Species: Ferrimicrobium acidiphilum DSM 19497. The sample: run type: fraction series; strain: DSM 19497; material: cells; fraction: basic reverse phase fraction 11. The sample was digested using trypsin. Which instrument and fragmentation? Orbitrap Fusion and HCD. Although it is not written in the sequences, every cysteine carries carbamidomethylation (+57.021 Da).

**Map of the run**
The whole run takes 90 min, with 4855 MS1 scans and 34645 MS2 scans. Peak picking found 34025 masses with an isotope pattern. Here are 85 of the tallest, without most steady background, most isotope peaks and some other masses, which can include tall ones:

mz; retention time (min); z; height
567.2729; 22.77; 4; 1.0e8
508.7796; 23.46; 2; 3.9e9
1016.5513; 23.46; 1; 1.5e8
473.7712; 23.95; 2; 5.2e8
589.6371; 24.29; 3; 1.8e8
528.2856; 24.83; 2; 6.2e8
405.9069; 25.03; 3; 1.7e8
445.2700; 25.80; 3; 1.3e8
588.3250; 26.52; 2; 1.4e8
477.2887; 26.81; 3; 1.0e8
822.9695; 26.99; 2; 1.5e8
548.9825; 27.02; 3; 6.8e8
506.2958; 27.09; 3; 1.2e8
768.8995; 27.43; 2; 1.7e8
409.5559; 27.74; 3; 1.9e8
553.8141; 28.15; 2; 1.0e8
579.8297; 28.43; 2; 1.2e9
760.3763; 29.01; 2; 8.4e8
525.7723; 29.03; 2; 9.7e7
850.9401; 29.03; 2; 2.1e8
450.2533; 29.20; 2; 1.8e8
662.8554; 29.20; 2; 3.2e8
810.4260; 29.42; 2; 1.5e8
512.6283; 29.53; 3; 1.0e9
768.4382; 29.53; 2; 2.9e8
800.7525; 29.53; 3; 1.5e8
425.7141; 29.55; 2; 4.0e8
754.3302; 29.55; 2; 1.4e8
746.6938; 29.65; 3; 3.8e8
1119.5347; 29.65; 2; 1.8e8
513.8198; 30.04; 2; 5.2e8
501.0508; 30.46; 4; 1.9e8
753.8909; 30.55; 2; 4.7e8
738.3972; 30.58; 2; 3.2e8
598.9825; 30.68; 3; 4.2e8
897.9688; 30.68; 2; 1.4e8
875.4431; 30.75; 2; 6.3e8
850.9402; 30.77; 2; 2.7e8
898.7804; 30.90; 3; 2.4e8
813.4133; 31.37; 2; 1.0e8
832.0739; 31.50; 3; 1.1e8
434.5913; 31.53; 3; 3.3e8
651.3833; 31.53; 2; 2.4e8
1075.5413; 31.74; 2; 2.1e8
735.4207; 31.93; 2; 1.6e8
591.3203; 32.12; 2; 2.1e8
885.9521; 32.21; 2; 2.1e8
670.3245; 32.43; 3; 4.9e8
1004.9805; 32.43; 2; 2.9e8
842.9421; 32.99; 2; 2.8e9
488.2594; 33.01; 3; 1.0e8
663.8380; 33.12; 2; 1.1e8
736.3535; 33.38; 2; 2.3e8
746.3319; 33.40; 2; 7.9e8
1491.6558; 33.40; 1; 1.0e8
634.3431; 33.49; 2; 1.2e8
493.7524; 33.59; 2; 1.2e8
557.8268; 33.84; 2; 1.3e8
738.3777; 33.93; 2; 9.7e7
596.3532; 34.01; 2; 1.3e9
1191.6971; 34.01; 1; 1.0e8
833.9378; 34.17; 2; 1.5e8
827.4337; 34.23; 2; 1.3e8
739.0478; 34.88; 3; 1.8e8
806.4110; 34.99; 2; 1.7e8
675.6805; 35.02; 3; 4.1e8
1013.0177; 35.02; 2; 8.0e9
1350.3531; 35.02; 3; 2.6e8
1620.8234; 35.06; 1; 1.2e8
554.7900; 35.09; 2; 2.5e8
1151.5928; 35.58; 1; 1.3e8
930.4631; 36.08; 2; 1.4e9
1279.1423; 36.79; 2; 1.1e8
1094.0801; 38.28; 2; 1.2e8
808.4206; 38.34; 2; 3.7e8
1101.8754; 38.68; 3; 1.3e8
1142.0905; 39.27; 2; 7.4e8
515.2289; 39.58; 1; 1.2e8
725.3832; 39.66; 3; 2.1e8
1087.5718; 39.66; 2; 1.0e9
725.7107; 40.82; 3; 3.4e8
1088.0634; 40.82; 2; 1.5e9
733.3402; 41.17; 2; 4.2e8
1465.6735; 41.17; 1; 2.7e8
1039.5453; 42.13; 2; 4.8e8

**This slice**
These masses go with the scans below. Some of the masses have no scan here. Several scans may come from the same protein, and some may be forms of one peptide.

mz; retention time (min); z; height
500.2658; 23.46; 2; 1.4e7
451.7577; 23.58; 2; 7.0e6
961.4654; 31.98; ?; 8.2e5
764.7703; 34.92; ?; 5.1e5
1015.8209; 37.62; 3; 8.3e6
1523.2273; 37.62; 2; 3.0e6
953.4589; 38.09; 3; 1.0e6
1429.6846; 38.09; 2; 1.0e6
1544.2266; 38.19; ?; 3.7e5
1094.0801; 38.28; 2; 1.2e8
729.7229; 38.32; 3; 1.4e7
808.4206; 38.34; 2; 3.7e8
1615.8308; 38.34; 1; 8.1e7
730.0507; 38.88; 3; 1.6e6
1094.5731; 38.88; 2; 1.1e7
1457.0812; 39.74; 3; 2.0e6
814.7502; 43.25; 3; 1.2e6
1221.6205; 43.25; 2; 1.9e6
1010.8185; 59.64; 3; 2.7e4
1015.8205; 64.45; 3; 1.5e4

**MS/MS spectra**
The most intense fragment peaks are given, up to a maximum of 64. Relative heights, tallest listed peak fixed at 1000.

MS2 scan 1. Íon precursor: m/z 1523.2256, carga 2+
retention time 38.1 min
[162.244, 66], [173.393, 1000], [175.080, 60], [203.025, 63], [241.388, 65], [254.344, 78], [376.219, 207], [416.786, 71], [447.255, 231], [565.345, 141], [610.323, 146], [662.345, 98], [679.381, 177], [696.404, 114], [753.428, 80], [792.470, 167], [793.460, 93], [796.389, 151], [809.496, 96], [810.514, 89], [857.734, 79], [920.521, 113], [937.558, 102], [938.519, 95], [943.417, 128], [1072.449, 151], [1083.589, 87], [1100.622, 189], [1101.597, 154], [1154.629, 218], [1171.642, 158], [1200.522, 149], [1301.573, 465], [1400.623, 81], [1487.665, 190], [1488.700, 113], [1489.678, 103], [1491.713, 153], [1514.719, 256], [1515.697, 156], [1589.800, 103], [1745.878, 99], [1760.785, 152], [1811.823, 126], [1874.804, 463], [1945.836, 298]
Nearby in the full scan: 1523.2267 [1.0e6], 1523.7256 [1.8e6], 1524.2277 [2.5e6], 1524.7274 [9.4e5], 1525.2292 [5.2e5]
Sequences that fit:
#1 GLALNLNLQYANGN(deam)TSVTQEM(ox)DAYASAAK (confidence 60%)
#2 GLALNLNLQYAN(deam)GNTSVTQEM(ox)DAYASAAK (confidence 35%)
Positional isomers that this scan does not fully resolve.
Ion assignments, assuming the first:
[162.244, 66] n/a, [173.393, 1000] n/a, [175.080, 60] n/a, [203.025, 63] n/a, [241.388, 65] n/a, [254.344, 78] n/a, [376.219, 207] y4, [416.786, 71] n/a, [447.255, 231] y5, [565.345, 141] b6-NH3, [610.323, 146] y6, [662.345, 98] n/a, [679.381, 177] b7-NH3, [696.404, 114] b7, [753.428, 80] n/a, [792.470, 167] b8-NH3, [793.460, 93] n/a, [796.389, 151] y8, [809.496, 96] b8, [810.514, 89] n/a, [857.734, 79] n/a, [920.521, 113] b9-NH3, [937.558, 102] b9, [938.519, 95] n/a, [943.417, 128] y9, [1072.449, 151] y10, [1083.589, 87] b10-NH3, [1100.622, 189] b10, [1101.597, 154] n/a, [1154.629, 218] b11-NH3, [1171.642, 158] b11, [1200.522, 149] y11, [1301.573, 465] y12, [1400.623, 81] y13, [1487.665, 190] y14, [1488.700, 113] n/a, [1489.678, 103] n/a, [1491.713, 153] n/a, [1514.719, 256] parent-NH3²⁺, [1515.697, 156] n/a, [1589.800, 103] n/a, [1745.878, 99] n/a, [1760.785, 152] y17, [1811.823, 126] n/a, [1874.804, 463] y18, [1945.836, 298] y19

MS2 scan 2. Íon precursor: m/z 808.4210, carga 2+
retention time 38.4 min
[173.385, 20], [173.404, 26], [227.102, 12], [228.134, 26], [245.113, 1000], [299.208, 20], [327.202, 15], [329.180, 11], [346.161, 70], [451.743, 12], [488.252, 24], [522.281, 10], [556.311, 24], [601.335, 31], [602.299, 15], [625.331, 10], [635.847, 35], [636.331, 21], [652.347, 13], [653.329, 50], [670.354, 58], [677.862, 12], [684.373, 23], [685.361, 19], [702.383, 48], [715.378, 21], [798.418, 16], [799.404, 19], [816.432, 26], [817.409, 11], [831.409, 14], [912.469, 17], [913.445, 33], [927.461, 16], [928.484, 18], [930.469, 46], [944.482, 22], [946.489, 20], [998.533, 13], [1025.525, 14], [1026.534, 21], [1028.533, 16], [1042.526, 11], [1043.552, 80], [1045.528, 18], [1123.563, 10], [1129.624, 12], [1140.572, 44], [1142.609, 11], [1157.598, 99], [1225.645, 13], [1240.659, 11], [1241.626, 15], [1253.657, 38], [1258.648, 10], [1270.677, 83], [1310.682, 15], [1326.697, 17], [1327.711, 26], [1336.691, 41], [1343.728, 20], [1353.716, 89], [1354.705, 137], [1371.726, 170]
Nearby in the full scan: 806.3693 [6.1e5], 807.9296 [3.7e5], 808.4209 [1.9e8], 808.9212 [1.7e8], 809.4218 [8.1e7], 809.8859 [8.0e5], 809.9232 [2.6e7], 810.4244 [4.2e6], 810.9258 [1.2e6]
Sequences that fit:
#1 LGGVTQNPYLNLTPE (confidence 99%)
Ion assignments:
[173.385, 20] n/a, [173.404, 26] n/a, [227.102, 12] y2-H2O, [228.134, 26] b3, [245.113, 1000] y2, [299.208, 20] a4, [327.202, 15] b4, [329.180, 11] internal-VTQ, [346.161, 70] y3, [451.743, 12] n/a, [488.252, 24] internal-NPYL, [522.281, 10] n/a, [556.311, 24] b6, [601.335, 31] internal-PYLNL, [602.299, 15] n/a, [625.331, 10] n/a, [635.847, 35] n/a, [636.331, 21] n/a, [652.347, 13] b7-H2O, [653.329, 50] b7-NH3, [670.354, 58] b7, [677.862, 12] n/a, [684.373, 23] n/a, [685.361, 19] n/a, [702.383, 48] internal-PYLNLT, [715.378, 21] n/a, [798.418, 16] n/a, [799.404, 19] n/a, [816.432, 26] n/a, [817.409, 11] n/a, [831.409, 14] n/a, [912.469, 17] n/a, [913.445, 33] b9-NH3, [927.461, 16] n/a, [928.484, 18] y8-H2O, [930.469, 46] b9, [944.482, 22] n/a, [946.489, 20] y8, [998.533, 13] n/a, [1025.525, 14] n/a, [1026.534, 21] b10-NH3, [1028.533, 16] n/a, [1042.526, 11] y9-H2O, [1043.552, 80] b10, [1045.528, 18] n/a, [1123.563, 10] n/a, [1129.624, 12] n/a, [1140.572, 44] b11-NH3, [1142.609, 11] n/a, [1157.598, 99] b11, [1225.645, 13] n/a, [1240.659, 11] n/a, [1241.626, 15] n/a, [1253.657, 38] b12-NH3, [1258.648, 10] n/a, [1270.677, 83] b12, [1310.682, 15] n/a, [1326.697, 17] n/a, [1327.711, 26] n/a, [1336.691, 41] n/a, [1343.728, 20] a13, [1353.716, 89] b13-H2O, [1354.705, 137] b13-NH3, [1371.726, 170] b13

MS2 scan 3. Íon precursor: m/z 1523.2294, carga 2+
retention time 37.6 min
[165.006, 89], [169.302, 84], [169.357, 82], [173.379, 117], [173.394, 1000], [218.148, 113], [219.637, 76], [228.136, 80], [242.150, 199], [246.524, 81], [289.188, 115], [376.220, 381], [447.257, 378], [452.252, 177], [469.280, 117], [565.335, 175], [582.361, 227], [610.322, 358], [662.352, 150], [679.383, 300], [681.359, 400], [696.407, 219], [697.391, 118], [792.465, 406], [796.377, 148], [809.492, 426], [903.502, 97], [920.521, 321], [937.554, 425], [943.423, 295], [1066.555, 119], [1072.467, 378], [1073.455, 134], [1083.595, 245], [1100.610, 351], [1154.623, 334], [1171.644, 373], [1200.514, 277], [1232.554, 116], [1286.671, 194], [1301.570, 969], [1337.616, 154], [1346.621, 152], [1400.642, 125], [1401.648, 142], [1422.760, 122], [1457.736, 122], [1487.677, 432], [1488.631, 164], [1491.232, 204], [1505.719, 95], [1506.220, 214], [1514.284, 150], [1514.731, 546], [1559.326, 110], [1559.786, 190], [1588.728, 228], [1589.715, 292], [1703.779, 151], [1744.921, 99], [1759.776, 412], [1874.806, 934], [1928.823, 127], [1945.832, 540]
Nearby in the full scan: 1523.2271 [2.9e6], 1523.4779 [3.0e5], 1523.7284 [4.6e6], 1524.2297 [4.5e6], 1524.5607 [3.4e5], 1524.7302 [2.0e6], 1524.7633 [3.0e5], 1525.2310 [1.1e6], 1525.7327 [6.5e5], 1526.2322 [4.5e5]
Sequences that fit:
#1 GLALNLNLQYAN(deam)GNTSVTQEM(ox)DAYASAAK (confidence 99%)
Ion assignments:
[165.006, 89] n/a, [169.302, 84] n/a, [169.357, 82] n/a, [173.379, 117] n/a, [173.394, 1000] n/a, [218.148, 113] y2, [219.637, 76] n/a, [228.136, 80] internal-LN, [242.150, 199] b3, [246.524, 81] n/a, [289.188, 115] y3, [376.220, 381] y4, [447.257, 378] y5, [452.252, 177] b5-NH3, [469.280, 117] b5, [565.335, 175] b6-NH3, [582.361, 227] b6, [610.322, 358] y6, [662.352, 150] n/a, [679.383, 300] b7-NH3, [681.359, 400] y7, [696.407, 219] b7, [697.391, 118] n/a, [792.465, 406] b8-NH3, [796.377, 148] y8, [809.492, 426] b8, [903.502, 97] n/a, [920.521, 321] b9-NH3, [937.554, 425] b9, [943.423, 295] y9, [1066.555, 119] n/a, [1072.467, 378] y10, [1073.455, 134] n/a, [1083.595, 245] b10-NH3, [1100.610, 351] b10, [1154.623, 334] b11-NH3, [1171.644, 373] b11, [1200.514, 277] y11, [1232.554, 116] y23²⁺, [1286.671, 194] b12, [1301.570, 969] y12, [1337.616, 154] y25-NH3²⁺, [1346.621, 152] n/a, [1400.642, 125] y13, [1401.648, 142] y13 M+1, [1422.760, 122] n/a, [1457.736, 122] b14, [1487.677, 432] y14, [1488.631, 164] n/a, [1491.232, 204] parent-CH4SO²⁺, [1505.719, 95] n/a, [1506.220, 214] n/a, [1514.284, 150] n/a, [1514.731, 546] parent-NH3²⁺, [1559.326, 110] n/a, [1559.786, 190] n/a, [1588.728, 228] y15, [1589.715, 292] n/a, [1703.779, 151] n/a, [1744.921, 99] b17, [1759.776, 412] y17, [1874.806, 934] y18, [1928.823, 127] y19-NH3, [1945.832, 540] y19

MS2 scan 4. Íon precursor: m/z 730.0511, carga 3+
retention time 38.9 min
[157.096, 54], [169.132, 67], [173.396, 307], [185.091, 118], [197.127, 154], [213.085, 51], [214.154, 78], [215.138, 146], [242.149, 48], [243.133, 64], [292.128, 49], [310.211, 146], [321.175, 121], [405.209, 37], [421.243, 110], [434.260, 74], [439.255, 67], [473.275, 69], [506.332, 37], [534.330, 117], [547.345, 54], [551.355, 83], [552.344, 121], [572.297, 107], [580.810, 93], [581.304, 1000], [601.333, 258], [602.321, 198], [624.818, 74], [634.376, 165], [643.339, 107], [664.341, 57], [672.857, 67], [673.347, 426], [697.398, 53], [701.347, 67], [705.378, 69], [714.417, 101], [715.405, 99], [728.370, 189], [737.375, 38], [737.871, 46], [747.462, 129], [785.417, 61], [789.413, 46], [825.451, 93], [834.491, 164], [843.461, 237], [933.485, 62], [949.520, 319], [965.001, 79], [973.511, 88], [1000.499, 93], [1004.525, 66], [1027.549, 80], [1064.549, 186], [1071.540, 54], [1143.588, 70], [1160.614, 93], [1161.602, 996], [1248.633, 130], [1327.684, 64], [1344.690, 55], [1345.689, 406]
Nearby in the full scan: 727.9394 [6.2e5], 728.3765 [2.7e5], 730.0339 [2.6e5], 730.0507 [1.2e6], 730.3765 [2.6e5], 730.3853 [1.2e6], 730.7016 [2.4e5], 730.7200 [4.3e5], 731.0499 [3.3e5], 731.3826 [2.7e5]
Sequences that fit:
#1 Q(deam)LPVIYQPSPDN(deam)SISLISSK (confidence 95%)
Ion assignments:
[157.096, 54] internal-PS-CO, [169.132, 67] internal-PV-CO, [173.396, 307] n/a, [185.091, 118] internal-PS, [197.127, 154] internal-PV, [213.085, 51] internal-PD, [214.154, 78] n/a, [215.138, 146] a2, [242.149, 48] n/a, [243.133, 64] b2, [292.128, 49] internal-YQ, [310.211, 146] internal-LPV, [321.175, 121] y3, [405.209, 37] n/a, [421.243, 110] b4-H2O, [434.260, 74] y4, [439.255, 67] b4, [473.275, 69] internal-PVIY, [506.332, 37] n/a, [534.330, 117] b5-H2O, [547.345, 54] y5, [551.355, 83] n/a, [552.344, 121] b5, [572.297, 107] y11-H2O²⁺, [580.810, 93] n/a, [581.304, 1000] y11²⁺, [601.333, 258] internal-PVIYQ, [602.321, 198] n/a, [624.818, 74] y12²⁺, [634.376, 165] y6, [643.339, 107] n/a, [664.341, 57] y13-H2O²⁺, [672.857, 67] n/a, [673.347, 426] y13²⁺, [697.398, 53] b6-H2O, [701.347, 67] n/a, [705.378, 69] n/a, [714.417, 101] n/a, [715.405, 99] b6, [728.370, 189] y14-H2O²⁺, [737.375, 38] y14²⁺, [737.871, 46] y14²⁺ M+1, [747.462, 129] y7, [785.417, 61] n/a, [789.413, 46] n/a, [825.451, 93] b7-H2O, [834.491, 164] y8, [843.461, 237] b7, [933.485, 62] n/a, [949.520, 319] y9, [965.001, 79] y18-NH3²⁺, [973.511, 88] y18²⁺, [1000.499, 93] n/a, [1004.525, 66] n/a, [1027.549, 80] b9, [1064.549, 186] y10, [1071.540, 54] n/a, [1143.588, 70] y11-H2O, [1160.614, 93] n/a, [1161.602, 996] y11, [1248.633, 130] y12, [1327.684, 64] y13-H2O, [1344.690, 55] n/a, [1345.689, 406] y13

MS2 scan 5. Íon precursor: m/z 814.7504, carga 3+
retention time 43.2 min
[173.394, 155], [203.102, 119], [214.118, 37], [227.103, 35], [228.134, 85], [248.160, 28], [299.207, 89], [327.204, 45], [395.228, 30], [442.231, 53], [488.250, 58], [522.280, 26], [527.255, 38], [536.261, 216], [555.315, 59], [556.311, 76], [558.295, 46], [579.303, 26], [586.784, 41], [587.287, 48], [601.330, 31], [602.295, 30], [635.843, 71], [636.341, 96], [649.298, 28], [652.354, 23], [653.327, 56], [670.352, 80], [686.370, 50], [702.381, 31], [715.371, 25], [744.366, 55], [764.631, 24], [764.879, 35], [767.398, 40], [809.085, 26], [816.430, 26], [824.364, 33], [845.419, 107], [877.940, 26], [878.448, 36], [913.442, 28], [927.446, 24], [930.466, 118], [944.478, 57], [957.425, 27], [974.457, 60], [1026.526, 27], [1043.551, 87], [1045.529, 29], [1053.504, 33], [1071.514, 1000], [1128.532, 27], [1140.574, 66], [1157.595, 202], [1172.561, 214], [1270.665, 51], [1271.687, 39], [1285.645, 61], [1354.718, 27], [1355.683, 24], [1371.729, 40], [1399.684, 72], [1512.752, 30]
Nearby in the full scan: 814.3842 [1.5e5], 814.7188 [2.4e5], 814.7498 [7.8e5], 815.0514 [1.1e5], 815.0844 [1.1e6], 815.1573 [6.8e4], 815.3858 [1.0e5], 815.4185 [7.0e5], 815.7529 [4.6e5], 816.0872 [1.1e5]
Compared with scan 2, the neutral mass is about 826.40 Da heavier. Recurring here: scan 2's b4, b6, b7, b9, b10, b11, b12 and b13. Shifted by that mass: scan 2's y2 to 1071.514 (y8 here), y3 to 1172.561 (y9 here).
Sequences that fit:
#1 LGGVTQNPYLNLTPETWYFTK (confidence 99%)
Ion assignments:
[173.394, 155] n/a, [203.102, 119] n/a, [214.118, 37] internal-GGV, [227.103, 35] internal-PE, [228.134, 85] b3, [248.160, 28] y2, [299.207, 89] a4, [327.204, 45] b4, [395.228, 30] y3, [442.231, 53] n/a, [488.250, 58] internal-NPYL, [522.280, 26] n/a, [527.255, 38] y8-H2O²⁺, [536.261, 216] y8²⁺, [555.315, 59] n/a, [556.311, 76] b6, [558.295, 46] y4, [579.303, 26] n/a, [586.784, 41] y9²⁺, [587.287, 48] y9²⁺ M+1, [601.330, 31] internal-PYLNL, [602.295, 30] n/a, [635.843, 71] n/a, [636.341, 96] n/a, [649.298, 28] n/a, [652.354, 23] n/a, [653.327, 56] b7-NH3, [670.352, 80] b7, [686.370, 50] n/a, [702.381, 31] internal-PYLNLT, [715.371, 25] n/a, [744.366, 55] y5, [764.631, 24] n/a, [764.879, 35] n/a, [767.398, 40] b8, [809.085, 26] n/a, [816.430, 26] n/a, [824.364, 33] internal-PETWYF, [845.419, 107] y6, [877.940, 26] y14-H2O²⁺, [878.448, 36] y14-H2O²⁺ M+1, [913.442, 28] b9-NH3, [927.446, 24] n/a, [930.466, 118] b9, [944.478, 57] n/a, [957.425, 27] y7-NH3, [974.457, 60] y7, [1026.526, 27] b10-NH3, [1043.551, 87] b10, [1045.529, 29] n/a, [1053.504, 33] y8-H2O, [1071.514, 1000] y8, [1128.532, 27] n/a, [1140.574, 66] b11-NH3, [1157.595, 202] b11, [1172.561, 214] y9, [1270.665, 51] b12, [1271.687, 39] n/a, [1285.645, 61] y10, [1354.718, 27] n/a, [1355.683, 24] n/a, [1371.729, 40] b13, [1399.684, 72] y11, [1512.752, 30] n/a

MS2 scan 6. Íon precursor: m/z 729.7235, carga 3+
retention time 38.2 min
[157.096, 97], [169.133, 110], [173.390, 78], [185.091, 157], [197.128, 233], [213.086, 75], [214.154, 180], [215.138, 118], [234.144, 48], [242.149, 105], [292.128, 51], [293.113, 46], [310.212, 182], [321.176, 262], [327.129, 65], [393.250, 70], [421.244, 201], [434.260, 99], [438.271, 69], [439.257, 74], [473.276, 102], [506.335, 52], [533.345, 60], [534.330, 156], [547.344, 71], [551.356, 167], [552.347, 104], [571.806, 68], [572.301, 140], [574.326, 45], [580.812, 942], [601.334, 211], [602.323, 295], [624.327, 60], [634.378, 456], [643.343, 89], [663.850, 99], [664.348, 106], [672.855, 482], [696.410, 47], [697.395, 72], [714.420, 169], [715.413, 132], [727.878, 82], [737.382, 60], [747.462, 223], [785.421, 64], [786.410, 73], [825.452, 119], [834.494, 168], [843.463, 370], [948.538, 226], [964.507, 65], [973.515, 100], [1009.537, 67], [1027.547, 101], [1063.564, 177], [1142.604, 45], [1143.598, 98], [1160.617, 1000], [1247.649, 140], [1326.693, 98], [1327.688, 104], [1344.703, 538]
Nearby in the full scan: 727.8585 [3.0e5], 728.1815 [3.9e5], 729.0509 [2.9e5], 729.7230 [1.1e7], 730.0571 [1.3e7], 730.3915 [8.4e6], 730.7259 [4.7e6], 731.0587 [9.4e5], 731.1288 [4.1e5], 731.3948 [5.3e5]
Relative to scan 4, the neutral mass is about 0.98 Da lighter. The peaks in common include that scan's y3, y4, y5, y6, y7, y8, y14²⁺ and y18²⁺. Moved by the same mass: scan 4's b2 to 242.149, b4 to 438.271, b5 to 551.356, b6 to 714.420, y9 to 948.538.
Sequences that fit:
#1 QLPVIYQ(deam)PSPDNSISLISSK (confidence 99%)
Ion assignments:
[157.096, 97] internal-PS-CO, [169.133, 110] internal-PV-CO, [173.390, 78] n/a, [185.091, 157] internal-PS, [197.128, 233] internal-PV, [213.086, 75] internal-PD, [214.154, 180] a2, [215.138, 118] n/a, [234.144, 48] y2, [242.149, 105] b2, [292.128, 51] n/a, [293.113, 46] internal-YQ(deam), [310.212, 182] internal-LPV, [321.176, 262] y3, [327.129, 65] internal-PDN, [393.250, 70] n/a, [421.244, 201] b4-NH3, [434.260, 99] y4, [438.271, 69] b4, [439.257, 74] n/a, [473.276, 102] internal-PVIY, [506.335, 52] n/a, [533.345, 60] b5-H2O, [534.330, 156] b5-NH3, [547.344, 71] y5, [551.356, 167] b5, [552.347, 104] n/a, [571.806, 68] y11-H2O²⁺, [572.301, 140] y11-NH3²⁺, [574.326, 45] n/a, [580.812, 942] y11²⁺, [601.334, 211] n/a, [602.323, 295] internal-PVIYQ(deam), [624.327, 60] y12²⁺, [634.378, 456] y6, [643.343, 89] n/a, [663.850, 99] y13-H2O²⁺, [664.348, 106] y13-H2O²⁺ M+1, [672.855, 482] y13²⁺, [696.410, 47] b6-H2O, [697.395, 72] b6-NH3, [714.420, 169] b6, [715.413, 132] n/a, [727.878, 82] n/a, [737.382, 60] y14²⁺, [747.462, 223] y7, [785.421, 64] n/a, [786.410, 73] n/a, [825.452, 119] b7-H2O, [834.494, 168] y8, [843.463, 370] b7, [948.538, 226] y9, [964.507, 65] y18-H2O²⁺, [973.515, 100] y18²⁺, [1009.537, 67] b9-H2O, [1027.547, 101] b9, [1063.564, 177] y10, [1142.604, 45] y11-H2O, [1143.598, 98] y11-NH3, [1160.617, 1000] y11, [1247.649, 140] y12, [1326.693, 98] y13-H2O, [1327.688, 104] y13-H2O M+1, [1344.703, 538] y13

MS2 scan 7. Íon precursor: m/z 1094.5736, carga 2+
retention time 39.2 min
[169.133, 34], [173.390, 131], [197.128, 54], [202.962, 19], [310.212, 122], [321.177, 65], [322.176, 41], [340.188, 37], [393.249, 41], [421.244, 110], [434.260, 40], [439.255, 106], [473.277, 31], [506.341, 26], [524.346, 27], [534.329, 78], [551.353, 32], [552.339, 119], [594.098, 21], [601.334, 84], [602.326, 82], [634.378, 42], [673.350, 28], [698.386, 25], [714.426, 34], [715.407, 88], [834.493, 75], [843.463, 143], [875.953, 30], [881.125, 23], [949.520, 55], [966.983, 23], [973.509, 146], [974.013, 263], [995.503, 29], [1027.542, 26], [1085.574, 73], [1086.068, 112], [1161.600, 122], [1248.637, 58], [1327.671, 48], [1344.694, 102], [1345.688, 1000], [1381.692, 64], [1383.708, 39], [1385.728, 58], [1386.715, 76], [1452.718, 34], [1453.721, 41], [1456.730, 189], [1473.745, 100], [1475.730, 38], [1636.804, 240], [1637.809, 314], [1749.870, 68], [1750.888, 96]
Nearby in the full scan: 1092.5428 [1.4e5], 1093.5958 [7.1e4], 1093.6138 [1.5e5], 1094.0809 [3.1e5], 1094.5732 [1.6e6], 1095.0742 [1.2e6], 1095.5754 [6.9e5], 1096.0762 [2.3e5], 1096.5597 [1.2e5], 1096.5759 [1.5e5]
The same neutral mass as scan 4, at another charge and at about the same time. Recurring here: scan 4's y6, y8, y9, y11, y12, y13, y13²⁺ and y18²⁺.
Sequences that fit:
#1 Q(deam)LPVIYQPSPDN(deam)SISLISSK (confidence 99%)
Ion assignments:
[169.133, 34] internal-PV-CO, [173.390, 131] n/a, [197.128, 54] internal-PV, [202.962, 19] n/a, [310.212, 122] internal-LPV, [321.177, 65] y3, [322.176, 41] b3-H2O, [340.188, 37] b3, [393.249, 41] n/a, [421.244, 110] b4-H2O, [434.260, 40] y4, [439.255, 106] b4, [473.277, 31] internal-PVIY, [506.341, 26] n/a, [524.346, 27] a5, [534.329, 78] b5-H2O, [551.353, 32] n/a, [552.339, 119] b5, [594.098, 21] n/a, [601.334, 84] internal-PVIYQ, [602.326, 82] n/a, [634.378, 42] y6, [673.350, 28] y13²⁺, [698.386, 25] internal-PVIYQP, [714.426, 34] n/a, [715.407, 88] b6, [834.493, 75] y8, [843.463, 143] b7, [875.953, 30] n/a, [881.125, 23] n/a, [949.520, 55] y9, [966.983, 23] n/a, [973.509, 146] y18²⁺, [974.013, 263] y18²⁺ M+1, [995.503, 29] n/a, [1027.542, 26] b9, [1085.574, 73] parent-H2O²⁺, [1086.068, 112] parent-NH3²⁺, [1161.600, 122] y11, [1248.637, 58] y12, [1327.671, 48] y13-H2O, [1344.694, 102] n/a, [1345.688, 1000] y13, [1381.692, 64] n/a, [1383.708, 39] n/a, [1385.728, 58] n/a, [1386.715, 76] n/a, [1452.718, 34] n/a, [1453.721, 41] n/a, [1456.730, 189] y14-NH3, [1473.745, 100] y14, [1475.730, 38] n/a, [1636.804, 240] y15, [1637.809, 314] y15 M+1, [1749.870, 68] n/a, [1750.888, 96] n/a

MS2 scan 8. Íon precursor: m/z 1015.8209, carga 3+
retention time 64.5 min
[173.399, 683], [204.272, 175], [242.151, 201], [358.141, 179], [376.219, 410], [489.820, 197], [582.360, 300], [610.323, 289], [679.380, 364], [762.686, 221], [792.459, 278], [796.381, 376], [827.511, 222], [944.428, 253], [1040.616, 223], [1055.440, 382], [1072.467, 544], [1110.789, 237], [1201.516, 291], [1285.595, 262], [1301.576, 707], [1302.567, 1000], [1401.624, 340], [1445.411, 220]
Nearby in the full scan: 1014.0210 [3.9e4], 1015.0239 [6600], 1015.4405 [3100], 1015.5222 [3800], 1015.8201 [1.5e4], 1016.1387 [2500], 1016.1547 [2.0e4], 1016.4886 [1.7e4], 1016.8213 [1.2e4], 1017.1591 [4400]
Same neutral mass as scan 3, in a different charge state, but 27 min later. A modification may sit on another residue here, which would move the fragments between the two sites. Shared peaks include that scan's b3, b6, y4, y6, y8 and y10.
Sequences that fit:
#1 GLALNLNLQYANGNTSVTQ(deam)EM(ox)DAYASAAK (confidence 75%)
#2 GLALNLNLQYAN(deam)GNTSVTQEM(ox)DAYASAAK (confidence 10%)
Positional isomers that this scan does not fully resolve.
Ion assignments, assuming the first:
[173.399, 683] n/a, [204.272, 175] n/a, [242.151, 201] b3, [358.141, 179] n/a, [376.219, 410] y4, [489.820, 197] n/a, [582.360, 300] b6, [610.323, 289] y6, [679.380, 364] b7-NH3, [762.686, 221] n/a, [792.459, 278] b8-NH3, [796.381, 376] y8, [827.511, 222] n/a, [944.428, 253] n/a, [1040.616, 223] n/a, [1055.440, 382] y10-NH3, [1072.467, 544] y10, [1110.789, 237] n/a, [1201.516, 291] y11, [1285.595, 262] n/a, [1301.576, 707] n/a, [1302.567, 1000] y12, [1401.624, 340] y13, [1445.411, 220] n/a

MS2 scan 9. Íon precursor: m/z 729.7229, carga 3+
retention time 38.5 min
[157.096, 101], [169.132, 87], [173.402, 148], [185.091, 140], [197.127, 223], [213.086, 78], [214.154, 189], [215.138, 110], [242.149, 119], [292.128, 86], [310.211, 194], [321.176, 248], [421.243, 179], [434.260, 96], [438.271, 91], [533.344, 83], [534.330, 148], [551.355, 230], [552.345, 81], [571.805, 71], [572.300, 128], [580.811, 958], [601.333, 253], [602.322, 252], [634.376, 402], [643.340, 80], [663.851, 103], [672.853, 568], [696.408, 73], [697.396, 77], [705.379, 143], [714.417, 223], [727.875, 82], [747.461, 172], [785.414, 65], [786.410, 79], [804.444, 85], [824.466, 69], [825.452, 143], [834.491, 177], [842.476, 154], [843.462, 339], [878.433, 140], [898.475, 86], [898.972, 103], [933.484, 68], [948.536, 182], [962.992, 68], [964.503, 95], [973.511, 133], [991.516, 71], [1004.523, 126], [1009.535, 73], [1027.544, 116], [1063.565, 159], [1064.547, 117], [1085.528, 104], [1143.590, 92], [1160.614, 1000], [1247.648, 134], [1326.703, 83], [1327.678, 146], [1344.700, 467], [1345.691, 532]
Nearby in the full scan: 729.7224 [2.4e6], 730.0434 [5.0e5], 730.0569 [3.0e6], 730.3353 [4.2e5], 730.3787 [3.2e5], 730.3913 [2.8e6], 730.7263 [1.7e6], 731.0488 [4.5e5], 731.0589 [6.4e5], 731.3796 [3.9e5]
Same precursor as scan 6 and at about the same time. Shared peaks include scan 6's y9, y10, y11, y11²⁺, y12, y13, y13²⁺ and y18²⁺.
Sequences that fit:
#1 QLPVIYQ(deam)PSPDNSISLISSK (confidence 95%)
Ion assignments:
[157.096, 101] internal-PS-CO, [169.132, 87] internal-PV-CO, [173.402, 148] n/a, [185.091, 140] internal-PS, [197.127, 223] internal-PV, [213.086, 78] internal-PD, [214.154, 189] a2, [215.138, 110] n/a, [242.149, 119] b2, [292.128, 86] n/a, [310.211, 194] internal-LPV, [321.176, 248] y3, [421.243, 179] b4-NH3, [434.260, 96] y4, [438.271, 91] b4, [533.344, 83] b5-H2O, [534.330, 148] b5-NH3, [551.355, 230] b5, [552.345, 81] n/a, [571.805, 71] y11-H2O²⁺, [572.300, 128] y11-NH3²⁺, [580.811, 958] y11²⁺, [601.333, 253] n/a, [602.322, 252] internal-PVIYQ(deam), [634.376, 402] y6, [643.340, 80] n/a, [663.851, 103] y13-H2O²⁺, [672.853, 568] y13²⁺, [696.408, 73] b6-H2O, [697.396, 77] b6-NH3, [705.379, 143] n/a, [714.417, 223] b6, [727.875, 82] n/a, [747.461, 172] y7, [785.414, 65] n/a, [786.410, 79] n/a, [804.444, 85] n/a, [824.466, 69] n/a, [825.452, 143] b7-H2O, [834.491, 177] y8, [842.476, 154] n/a, [843.462, 339] b7, [878.433, 140] n/a, [898.475, 86] n/a, [898.972, 103] n/a, [933.484, 68] n/a, [948.536, 182] y9, [962.992, 68] n/a, [964.503, 95] y18-H2O²⁺, [973.511, 133] y18²⁺, [991.516, 71] n/a, [1004.523, 126] n/a, [1009.535, 73] b9-H2O, [1027.544, 116] b9, [1063.565, 159] y10, [1064.547, 117] n/a, [1085.528, 104] n/a, [1143.590, 92] y11-NH3, [1160.614, 1000] y11, [1247.648, 134] y12, [1326.703, 83] n/a, [1327.678, 146] y13-NH3, [1344.700, 467] y13, [1345.691, 532] n/a

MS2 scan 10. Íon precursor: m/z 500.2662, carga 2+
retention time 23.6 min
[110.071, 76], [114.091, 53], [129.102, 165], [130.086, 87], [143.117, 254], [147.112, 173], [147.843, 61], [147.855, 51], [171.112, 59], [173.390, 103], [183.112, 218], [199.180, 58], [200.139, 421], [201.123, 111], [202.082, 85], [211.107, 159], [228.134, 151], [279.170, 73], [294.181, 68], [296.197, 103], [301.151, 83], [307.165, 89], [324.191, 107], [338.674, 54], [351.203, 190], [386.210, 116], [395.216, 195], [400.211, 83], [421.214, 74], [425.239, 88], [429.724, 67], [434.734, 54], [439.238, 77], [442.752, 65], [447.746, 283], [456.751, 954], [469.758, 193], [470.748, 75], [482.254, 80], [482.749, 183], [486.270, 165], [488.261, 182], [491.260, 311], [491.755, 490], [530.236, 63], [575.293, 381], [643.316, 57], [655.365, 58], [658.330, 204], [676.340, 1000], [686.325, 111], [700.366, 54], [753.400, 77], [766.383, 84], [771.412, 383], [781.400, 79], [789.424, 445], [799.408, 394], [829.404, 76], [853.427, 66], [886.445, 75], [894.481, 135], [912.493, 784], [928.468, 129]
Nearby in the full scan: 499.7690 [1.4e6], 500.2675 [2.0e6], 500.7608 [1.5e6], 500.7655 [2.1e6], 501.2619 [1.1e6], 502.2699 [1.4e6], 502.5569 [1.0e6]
Sequences that fit:
#1 N(-nh3)LLTSHGFK (confidence 75%)
Ion assignments:
[110.071, 76] imm. H, [114.091, 53] n/a, [129.102, 165] y1-H2O, [130.086, 87] y1-NH3, [143.117, 254] n/a, [147.112, 173] y1, [147.843, 61] n/a, [147.855, 51] n/a, [171.112, 59] n/a, [173.390, 103] n/a, [183.112, 218] a2, [199.180, 58] n/a, [200.139, 421] n/a, [201.123, 111] n/a, [202.082, 85] n/a, [211.107, 159] b2, [228.134, 151] n/a, [279.170, 73] n/a, [294.181, 68] y2, [296.197, 103] a3, [301.151, 83] n/a, [307.165, 89] b3-NH3, [324.191, 107] b3, [338.674, 54] y6²⁺, [351.203, 190] y3, [386.210, 116] y7-H2O²⁺, [395.216, 195] y7²⁺, [400.211, 83] n/a, [421.214, 74] n/a, [425.239, 88] b4, [429.724, 67] n/a, [434.734, 54] n/a, [439.238, 77] n/a, [442.752, 65] y8-H2O²⁺, [447.746, 283] n/a, [456.751, 954] n/a, [469.758, 193] n/a, [470.748, 75] n/a, [482.254, 80] n/a, [482.749, 183] n/a, [486.270, 165] n/a, [488.261, 182] y4, [491.260, 311] parent-H2O²⁺, [491.755, 490] parent-NH3²⁺, [530.236, 63] n/a, [575.293, 381] y5, [643.316, 57] n/a, [655.365, 58] n/a, [658.330, 204] y6-H2O, [676.340, 1000] y6, [686.325, 111] n/a, [700.366, 54] n/a, [753.400, 77] n/a, [766.383, 84] n/a, [771.412, 383] y7-H2O, [781.400, 79] n/a, [789.424, 445] y7, [799.408, 394] n/a, [829.404, 76] n/a, [853.427, 66] b8, [886.445, 75] n/a, [894.481, 135] n/a, [912.493, 784] n/a, [928.468, 129] n/a

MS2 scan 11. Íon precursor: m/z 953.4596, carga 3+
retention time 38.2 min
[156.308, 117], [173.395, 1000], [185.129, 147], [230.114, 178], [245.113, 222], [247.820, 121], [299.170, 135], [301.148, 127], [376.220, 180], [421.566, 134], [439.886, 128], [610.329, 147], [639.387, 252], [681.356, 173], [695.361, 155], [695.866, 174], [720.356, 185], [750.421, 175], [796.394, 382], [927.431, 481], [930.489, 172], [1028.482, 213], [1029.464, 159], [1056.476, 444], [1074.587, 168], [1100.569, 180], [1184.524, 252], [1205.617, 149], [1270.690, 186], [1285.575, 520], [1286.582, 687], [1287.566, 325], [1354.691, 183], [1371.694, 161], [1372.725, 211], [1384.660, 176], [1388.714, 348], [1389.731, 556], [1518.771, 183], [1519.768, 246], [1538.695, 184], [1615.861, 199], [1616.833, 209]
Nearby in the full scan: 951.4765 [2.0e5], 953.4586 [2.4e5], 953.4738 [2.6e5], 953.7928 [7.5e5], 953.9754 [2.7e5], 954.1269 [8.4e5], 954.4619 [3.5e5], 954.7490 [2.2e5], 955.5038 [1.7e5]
Relative to scan 3, this peptide measures about 187.09 Da lighter. The peaks in common include that scan's y4, y6, y7 and y8.
Sequences that fit:
#1 ALNLNLQYANGNTSVTQEMDAYASAAK (confidence 99%)
Ion assignments:
[156.308, 117] n/a, [173.395, 1000] n/a, [185.129, 147] b2, [230.114, 178] internal-ASA, [245.113, 222] n/a, [247.820, 121] n/a, [299.170, 135] b3, [301.148, 127] n/a, [376.220, 180] y4, [421.566, 134] n/a, [439.886, 128] n/a, [610.329, 147] y6, [639.387, 252] b6, [681.356, 173] y7, [695.361, 155] n/a, [695.866, 174] n/a, [720.356, 185] n/a, [750.421, 175] b7-NH3, [796.394, 382] y8, [927.431, 481] y9, [930.489, 172] b8, [1028.482, 213] n/a, [1029.464, 159] n/a, [1056.476, 444] y10, [1074.587, 168] n/a, [1100.569, 180] n/a, [1184.524, 252] y11, [1205.617, 149] n/a, [1270.690, 186] n/a, [1285.575, 520] y12, [1286.582, 687] y12 M+1, [1287.566, 325] n/a, [1354.691, 183] n/a, [1371.694, 161] n/a, [1372.725, 211] n/a, [1384.660, 176] y13, [1388.714, 348] n/a, [1389.731, 556] n/a, [1518.771, 183] n/a, [1519.768, 246] n/a, [1538.695, 184] n/a, [1615.861, 199] n/a, [1616.833, 209] n/a

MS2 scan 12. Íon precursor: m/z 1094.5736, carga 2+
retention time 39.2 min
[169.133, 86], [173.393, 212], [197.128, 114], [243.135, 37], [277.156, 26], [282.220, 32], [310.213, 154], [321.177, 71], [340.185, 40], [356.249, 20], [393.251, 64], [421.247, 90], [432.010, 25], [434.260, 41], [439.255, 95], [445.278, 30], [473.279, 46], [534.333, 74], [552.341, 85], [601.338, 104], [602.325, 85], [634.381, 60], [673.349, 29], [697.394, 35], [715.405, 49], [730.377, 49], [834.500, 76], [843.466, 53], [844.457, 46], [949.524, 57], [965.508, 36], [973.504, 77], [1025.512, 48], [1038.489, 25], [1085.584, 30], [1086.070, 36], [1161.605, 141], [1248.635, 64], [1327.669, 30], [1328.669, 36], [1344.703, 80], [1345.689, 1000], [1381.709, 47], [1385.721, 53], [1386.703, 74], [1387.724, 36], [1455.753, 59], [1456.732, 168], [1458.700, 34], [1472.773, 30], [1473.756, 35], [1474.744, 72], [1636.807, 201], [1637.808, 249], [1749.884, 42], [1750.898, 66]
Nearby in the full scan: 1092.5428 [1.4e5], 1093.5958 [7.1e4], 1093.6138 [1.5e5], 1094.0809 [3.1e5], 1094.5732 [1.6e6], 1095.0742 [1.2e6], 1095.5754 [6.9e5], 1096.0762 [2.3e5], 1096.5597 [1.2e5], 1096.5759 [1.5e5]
The same precursor as scan 7 and at about the same time. Recurring here: scan 7's y9, y11, y12, y13, y13²⁺, y14, y15 and y18²⁺.
Sequences that fit:
#1 Q(deam)LPVIYQPSPDN(deam)SISLISSK (confidence 99%)
Ion assignments:
[169.133, 86] internal-PV-CO, [173.393, 212] n/a, [197.128, 114] internal-PV, [243.135, 37] b2, [277.156, 26] internal-IY, [282.220, 32] n/a, [310.213, 154] internal-LPV, [321.177, 71] y3, [340.185, 40] b3, [356.249, 20] n/a, [393.251, 64] n/a, [421.247, 90] b4-H2O, [432.010, 25] n/a, [434.260, 41] y4, [439.255, 95] b4, [445.278, 30] n/a, [473.279, 46] internal-PVIY, [534.333, 74] b5-H2O, [552.341, 85] b5, [601.338, 104] internal-PVIYQ, [602.325, 85] n/a, [634.381, 60] y6, [673.349, 29] y13²⁺, [697.394, 35] b6-H2O, [715.405, 49] b6, [730.377, 49] n/a, [834.500, 76] y8, [843.466, 53] b7, [844.457, 46] n/a, [949.524, 57] y9, [965.508, 36] n/a, [973.504, 77] y18²⁺, [1025.512, 48] n/a, [1038.489, 25] n/a, [1085.584, 30] parent-H2O²⁺, [1086.070, 36] parent-NH3²⁺, [1161.605, 141] y11, [1248.635, 64] y12, [1327.669, 30] y13-H2O, [1328.669, 36] y13-NH3, [1344.703, 80] n/a, [1345.689, 1000] y13, [1381.709, 47] n/a, [1385.721, 53] n/a, [1386.703, 74] n/a, [1387.724, 36] n/a, [1455.753, 59] y14-H2O, [1456.732, 168] y14-NH3, [1458.700, 34] n/a, [1472.773, 30] n/a, [1473.756, 35] y14, [1474.744, 72] n/a, [1636.807, 201] y15, [1637.808, 249] y15 M+1, [1749.884, 42] y16, [1750.898, 66] y16 M+1

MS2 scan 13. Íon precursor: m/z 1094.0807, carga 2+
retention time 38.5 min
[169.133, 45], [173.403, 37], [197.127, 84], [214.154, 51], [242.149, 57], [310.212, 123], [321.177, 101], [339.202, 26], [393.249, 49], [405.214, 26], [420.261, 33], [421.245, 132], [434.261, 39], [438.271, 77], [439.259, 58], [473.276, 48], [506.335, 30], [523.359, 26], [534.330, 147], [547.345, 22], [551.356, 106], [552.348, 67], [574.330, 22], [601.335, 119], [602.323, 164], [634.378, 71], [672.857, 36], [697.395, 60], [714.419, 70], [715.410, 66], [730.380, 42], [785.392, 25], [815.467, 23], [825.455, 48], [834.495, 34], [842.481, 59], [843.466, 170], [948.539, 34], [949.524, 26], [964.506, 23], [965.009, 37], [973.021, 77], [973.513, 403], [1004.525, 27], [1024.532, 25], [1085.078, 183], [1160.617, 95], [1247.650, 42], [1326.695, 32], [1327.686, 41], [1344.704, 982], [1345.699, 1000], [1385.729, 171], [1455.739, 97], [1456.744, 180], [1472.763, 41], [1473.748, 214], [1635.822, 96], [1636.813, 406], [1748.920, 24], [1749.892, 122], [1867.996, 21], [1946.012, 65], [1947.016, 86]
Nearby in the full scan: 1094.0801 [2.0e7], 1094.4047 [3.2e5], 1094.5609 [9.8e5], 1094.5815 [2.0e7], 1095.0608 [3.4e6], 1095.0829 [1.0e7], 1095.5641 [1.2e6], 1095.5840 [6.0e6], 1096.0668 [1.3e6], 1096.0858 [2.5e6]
Same neutral mass as scan 9, at another charge and at about the same time. The peaks in common include that scan's y6, y8, y9, y11, y12, y13, y13²⁺ and y18²⁺.
Sequences that fit:
#1 QLPVIYQ(deam)PSPDNSISLISSK (confidence 99%)
Ion assignments:
[169.133, 45] internal-PV-CO, [173.403, 37] n/a, [197.127, 84] internal-PV, [214.154, 51] a2, [242.149, 57] b2, [310.212, 123] internal-LPV, [321.177, 101] y3, [339.202, 26] b3, [393.249, 49] n/a, [405.214, 26] n/a, [420.261, 33] b4-H2O, [421.245, 132] b4-NH3, [434.261, 39] y4, [438.271, 77] b4, [439.259, 58] n/a, [473.276, 48] internal-PVIY, [506.335, 30] n/a, [523.359, 26] a5, [534.330, 147] b5-NH3, [547.345, 22] y5, [551.356, 106] b5, [552.348, 67] n/a, [574.330, 22] n/a, [601.335, 119] n/a, [602.323, 164] internal-PVIYQ(deam), [634.378, 71] y6, [672.857, 36] y13²⁺, [697.395, 60] b6-NH3, [714.419, 70] b6, [715.410, 66] n/a, [730.380, 42] n/a, [785.392, 25] n/a, [815.467, 23] a7, [825.455, 48] b7-H2O, [834.495, 34] y8, [842.481, 59] n/a, [843.466, 170] b7, [948.539, 34] y9, [949.524, 26] n/a, [964.506, 23] y18-H2O²⁺, [965.009, 37] y18-H2O²⁺ M+1, [973.021, 77] n/a, [973.513, 403] y18²⁺, [1004.525, 27] n/a, [1024.532, 25] n/a, [1085.078, 183] parent-H2O²⁺, [1160.617, 95] y11, [1247.650, 42] y12, [1326.695, 32] y13-H2O, [1327.686, 41] y13-NH3, [1344.704, 982] y13, [1345.699, 1000] y13 M+1, [1385.729, 171] n/a, [1455.739, 97] y14-H2O, [1456.744, 180] n/a, [1472.763, 41] n/a, [1473.748, 214] y14, [1635.822, 96] n/a, [1636.813, 406] y15, [1748.920, 24] n/a, [1749.892, 122] y16, [1867.996, 21] n/a, [1946.012, 65] y18, [1947.016, 86] y18 M+1

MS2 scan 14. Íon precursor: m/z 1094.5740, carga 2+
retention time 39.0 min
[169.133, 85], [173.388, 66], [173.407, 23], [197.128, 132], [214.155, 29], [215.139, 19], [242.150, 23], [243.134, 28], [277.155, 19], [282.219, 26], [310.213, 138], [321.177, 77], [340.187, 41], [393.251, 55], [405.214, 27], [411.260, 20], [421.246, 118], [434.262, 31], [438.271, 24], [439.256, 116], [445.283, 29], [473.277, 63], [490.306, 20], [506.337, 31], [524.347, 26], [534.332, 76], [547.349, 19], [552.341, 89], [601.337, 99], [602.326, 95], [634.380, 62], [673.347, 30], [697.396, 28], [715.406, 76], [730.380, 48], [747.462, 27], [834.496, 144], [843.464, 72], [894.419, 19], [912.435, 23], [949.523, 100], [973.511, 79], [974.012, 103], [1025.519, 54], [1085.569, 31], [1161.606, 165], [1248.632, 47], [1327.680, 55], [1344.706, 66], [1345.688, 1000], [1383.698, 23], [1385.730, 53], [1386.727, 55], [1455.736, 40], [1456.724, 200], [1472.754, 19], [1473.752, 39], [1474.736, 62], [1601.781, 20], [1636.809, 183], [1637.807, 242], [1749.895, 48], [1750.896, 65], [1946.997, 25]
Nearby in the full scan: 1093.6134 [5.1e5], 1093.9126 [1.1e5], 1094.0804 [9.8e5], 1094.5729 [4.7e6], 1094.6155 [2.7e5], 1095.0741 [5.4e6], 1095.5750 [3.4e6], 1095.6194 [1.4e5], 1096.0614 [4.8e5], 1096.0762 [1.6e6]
Same precursor as scan 7 and at about the same time. Shared peaks include scan 7's y9, y11, y12, y13, y13²⁺, y14, y15 and y18²⁺.
Sequences that fit:
#1 Q(deam)LPVIYQPSPDN(deam)SISLISSK (confidence 99%)
Ion assignments:
[169.133, 85] internal-PV-CO, [173.388, 66] n/a, [173.407, 23] n/a, [197.128, 132] internal-PV, [214.155, 29] n/a, [215.139, 19] a2, [242.150, 23] n/a, [243.134, 28] b2, [277.155, 19] internal-IY, [282.219, 26] n/a, [310.213, 138] internal-LPV, [321.177, 77] y3, [340.187, 41] b3, [393.251, 55] n/a, [405.214, 27] internal-IYQ, [411.260, 20] a4, [421.246, 118] b4-H2O, [434.262, 31] y4, [438.271, 24] n/a, [439.256, 116] b4, [445.283, 29] n/a, [473.277, 63] internal-PVIY, [490.306, 20] n/a, [506.337, 31] n/a, [524.347, 26] a5, [534.332, 76] b5-H2O, [547.349, 19] y5, [552.341, 89] b5, [601.337, 99] internal-PVIYQ, [602.326, 95] n/a, [634.380, 62] y6, [673.347, 30] y13²⁺, [697.396, 28] b6-H2O, [715.406, 76] b6, [730.380, 48] n/a, [747.462, 27] y7, [834.496, 144] y8, [843.464, 72] b7, [894.419, 19] n/a, [912.435, 23] n/a, [949.523, 100] y9, [973.511, 79] y18²⁺, [974.012, 103] y18²⁺ M+1, [1025.519, 54] n/a, [1085.569, 31] parent-H2O²⁺, [1161.606, 165] y11, [1248.632, 47] y12, [1327.680, 55] y13-H2O, [1344.706, 66] n/a, [1345.688, 1000] y13, [1383.698, 23] n/a, [1385.730, 53] n/a, [1386.727, 55] n/a, [1455.736, 40] y14-H2O, [1456.724, 200] y14-NH3, [1472.754, 19] n/a, [1473.752, 39] y14, [1474.736, 62] n/a, [1601.781, 20] n/a, [1636.809, 183] y15, [1637.807, 242] y15 M+1, [1749.895, 48] y16, [1750.896, 65] y16 M+1, [1946.997, 25] n/a

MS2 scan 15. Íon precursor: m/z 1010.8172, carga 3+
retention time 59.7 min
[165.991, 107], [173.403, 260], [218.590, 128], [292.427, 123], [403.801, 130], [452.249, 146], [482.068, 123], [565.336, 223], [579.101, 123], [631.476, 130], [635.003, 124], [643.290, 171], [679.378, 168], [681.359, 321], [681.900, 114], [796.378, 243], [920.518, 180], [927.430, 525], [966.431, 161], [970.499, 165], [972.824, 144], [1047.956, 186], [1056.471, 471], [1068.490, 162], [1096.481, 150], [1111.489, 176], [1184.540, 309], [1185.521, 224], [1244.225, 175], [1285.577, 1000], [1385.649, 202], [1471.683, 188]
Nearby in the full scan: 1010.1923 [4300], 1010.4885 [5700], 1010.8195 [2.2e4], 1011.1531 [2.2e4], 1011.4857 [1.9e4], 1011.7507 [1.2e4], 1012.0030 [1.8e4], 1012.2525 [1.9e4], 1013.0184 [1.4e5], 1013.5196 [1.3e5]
Sequences that fit:
#1 GLALNLNLQ(deam)YAN(deam)GNTSVTQEMDAYASAAK (confidence 30%)
#2 GLALNLNLQYAN(deam)GN(deam)TSVTQEMDAYASAAK (confidence 30%)
#3 GLALNLN(deam)LQYAN(deam)GNTSVTQEMDAYASAAK (confidence 10%)
#4 GLALN(deam)LNLQYAN(deam)GNTSVTQEMDAYASAAK (confidence 5%)
Positional isomers that this scan does not fully resolve.
Ion assignments, assuming the first:
[165.991, 107] n/a, [173.403, 260] n/a, [218.590, 128] n/a, [292.427, 123] n/a, [403.801, 130] n/a, [452.249, 146] b5-NH3, [482.068, 123] n/a, [565.336, 223] b6-NH3, [579.101, 123] n/a, [631.476, 130] n/a, [635.003, 124] n/a, [643.290, 171] y12²⁺, [679.378, 168] b7-NH3, [681.359, 321] y7, [681.900, 114] n/a, [796.378, 243] y8, [920.518, 180] b9-H2O, [927.430, 525] y9, [966.431, 161] n/a, [970.499, 165] n/a, [972.824, 144] n/a, [1047.956, 186] n/a, [1056.471, 471] y10, [1068.490, 162] n/a, [1096.481, 150] n/a, [1111.489, 176] y21²⁺, [1184.540, 309] y11, [1185.521, 224] n/a, [1244.225, 175] n/a, [1285.577, 1000] y12, [1385.649, 202] n/a, [1471.683, 188] y14

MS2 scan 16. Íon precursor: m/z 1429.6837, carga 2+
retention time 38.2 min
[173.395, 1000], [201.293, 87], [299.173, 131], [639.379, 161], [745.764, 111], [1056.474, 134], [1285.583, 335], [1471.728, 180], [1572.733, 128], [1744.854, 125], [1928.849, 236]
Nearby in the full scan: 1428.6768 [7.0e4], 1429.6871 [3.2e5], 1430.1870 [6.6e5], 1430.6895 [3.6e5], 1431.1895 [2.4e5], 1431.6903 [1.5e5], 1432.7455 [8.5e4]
Same neutral mass as scan 11, at another charge and at about the same time. Recurring here: that scan's b3, b6, y10 and y12.
Sequences that fit:
#1 ALNLNLQYANGNTSVTQEMDAYASAAK (confidence 60%)
Ion assignments:
[173.395, 1000] n/a, [201.293, 87] n/a, [299.173, 131] b3, [639.379, 161] b6, [745.764, 111] n/a, [1056.474, 134] y10, [1285.583, 335] y12, [1471.728, 180] n/a, [1572.733, 128] y15, [1744.854, 125] n/a, [1928.849, 236] y19

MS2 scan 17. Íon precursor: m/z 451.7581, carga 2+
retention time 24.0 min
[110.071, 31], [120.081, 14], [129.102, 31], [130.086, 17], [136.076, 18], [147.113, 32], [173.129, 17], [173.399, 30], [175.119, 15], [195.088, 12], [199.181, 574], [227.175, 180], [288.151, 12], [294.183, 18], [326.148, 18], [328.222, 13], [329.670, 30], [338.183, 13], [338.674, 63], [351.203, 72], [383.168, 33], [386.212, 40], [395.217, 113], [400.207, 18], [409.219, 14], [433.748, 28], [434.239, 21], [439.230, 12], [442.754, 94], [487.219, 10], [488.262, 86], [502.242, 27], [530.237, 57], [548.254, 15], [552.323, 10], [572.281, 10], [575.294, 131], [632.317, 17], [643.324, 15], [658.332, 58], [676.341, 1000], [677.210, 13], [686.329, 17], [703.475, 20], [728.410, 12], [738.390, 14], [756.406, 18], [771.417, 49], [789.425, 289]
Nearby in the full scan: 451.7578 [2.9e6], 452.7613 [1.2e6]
Sequences that fit:
#1 LLTSHGFK (confidence 99%)
Ion assignments:
[110.071, 31] imm. H, [120.081, 14] imm. F, [129.102, 31] y1-H2O, [130.086, 17] y1-NH3, [136.076, 18] n/a, [147.113, 32] y1, [173.129, 17] n/a, [173.399, 30] n/a, [175.119, 15] n/a, [195.088, 12] internal-HG, [199.181, 574] a2, [227.175, 180] b2, [288.151, 12] y5²⁺, [294.183, 18] y2, [326.148, 18] internal-TSH, [328.222, 13] b3, [329.670, 30] y6-H2O²⁺, [338.183, 13] n/a, [338.674, 63] y6²⁺, [351.203, 72] y3, [383.168, 33] internal-TSHG, [386.212, 40] y7-H2O²⁺, [395.217, 113] y7²⁺, [400.207, 18] n/a, [409.219, 14] n/a, [433.748, 28] n/a, [434.239, 21] n/a, [439.230, 12] internal-LTSH, [442.754, 94] parent-H2O²⁺, [487.219, 10] n/a, [488.262, 86] y4, [502.242, 27] n/a, [530.237, 57] n/a, [548.254, 15] n/a, [552.323, 10] n/a, [572.281, 10] n/a, [575.294, 131] y5, [632.317, 17] n/a, [643.324, 15] n/a, [658.332, 58] y6-H2O, [676.341, 1000] y6, [677.210, 13] n/a, [686.329, 17] n/a, [703.475, 20] n/a, [728.410, 12] a7, [738.390, 14] b7-H2O, [756.406, 18] b7, [771.417, 49] y7-H2O, [789.425, 289] y7

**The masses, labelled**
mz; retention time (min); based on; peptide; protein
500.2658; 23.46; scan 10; N(-nh3)LLTSHGFK (uncertain); oppA, if the peptide is right
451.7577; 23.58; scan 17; LLTSHGFK; oppA
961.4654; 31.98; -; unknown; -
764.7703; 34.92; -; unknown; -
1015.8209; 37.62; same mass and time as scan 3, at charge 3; GLALNLNLQYAN(deam)GNTSVTQEM(ox)DAYASAAK; oppA
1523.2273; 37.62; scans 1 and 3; GLALNLNLQYAN(deam)GNTSVTQEM(ox)DAYASAAK; oppA
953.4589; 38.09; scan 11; ALNLNLQYANGNTSVTQEMDAYASAAK; oppA
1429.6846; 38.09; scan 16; ALNLNLQYANGNTSVTQEMDAYASAAK (uncertain); oppA, if the peptide is right
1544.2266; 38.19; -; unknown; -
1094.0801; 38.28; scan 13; QLPVIYQ(deam)PSPDNSISLISSK; oppA
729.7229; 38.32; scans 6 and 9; QLPVIYQ(deam)PSPDNSISLISSK; oppA
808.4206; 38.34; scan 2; LGGVTQNPYLNLTPE; oppA
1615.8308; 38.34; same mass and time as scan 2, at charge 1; LGGVTQNPYLNLTPE; oppA
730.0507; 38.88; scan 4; Q(deam)LPVIYQPSPDN(deam)SISLISSK; oppA
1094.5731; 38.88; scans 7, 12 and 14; Q(deam)LPVIYQPSPDN(deam)SISLISSK; oppA
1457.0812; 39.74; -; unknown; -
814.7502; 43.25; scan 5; LGGVTQNPYLNLTPETWYFTK; oppA
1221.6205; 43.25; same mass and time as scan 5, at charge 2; LGGVTQNPYLNLTPETWYFTK; oppA
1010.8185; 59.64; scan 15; GLALNLNLQ(deam)YAN(deam)GNTSVTQEMDAYASAAK (only a guess); oppA, if the peptide is right
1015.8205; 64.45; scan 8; GLALNLNLQYANGNTSVTQ(deam)EM(ox)DAYASAAK (site uncertain); oppA

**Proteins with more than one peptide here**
- Scans 1, 2, 3, 4, 5, 6, 7, 8, 9, 11, 12, 13, 14 and 17: 6 peptides of Periplasmic oligopeptide-binding protein (oppA, A0A0D8FXN5). These scans cover residues 428-435, 460-488 and 586-626 of its 626 residues. Scans 10, 15 and 16 may belong here too.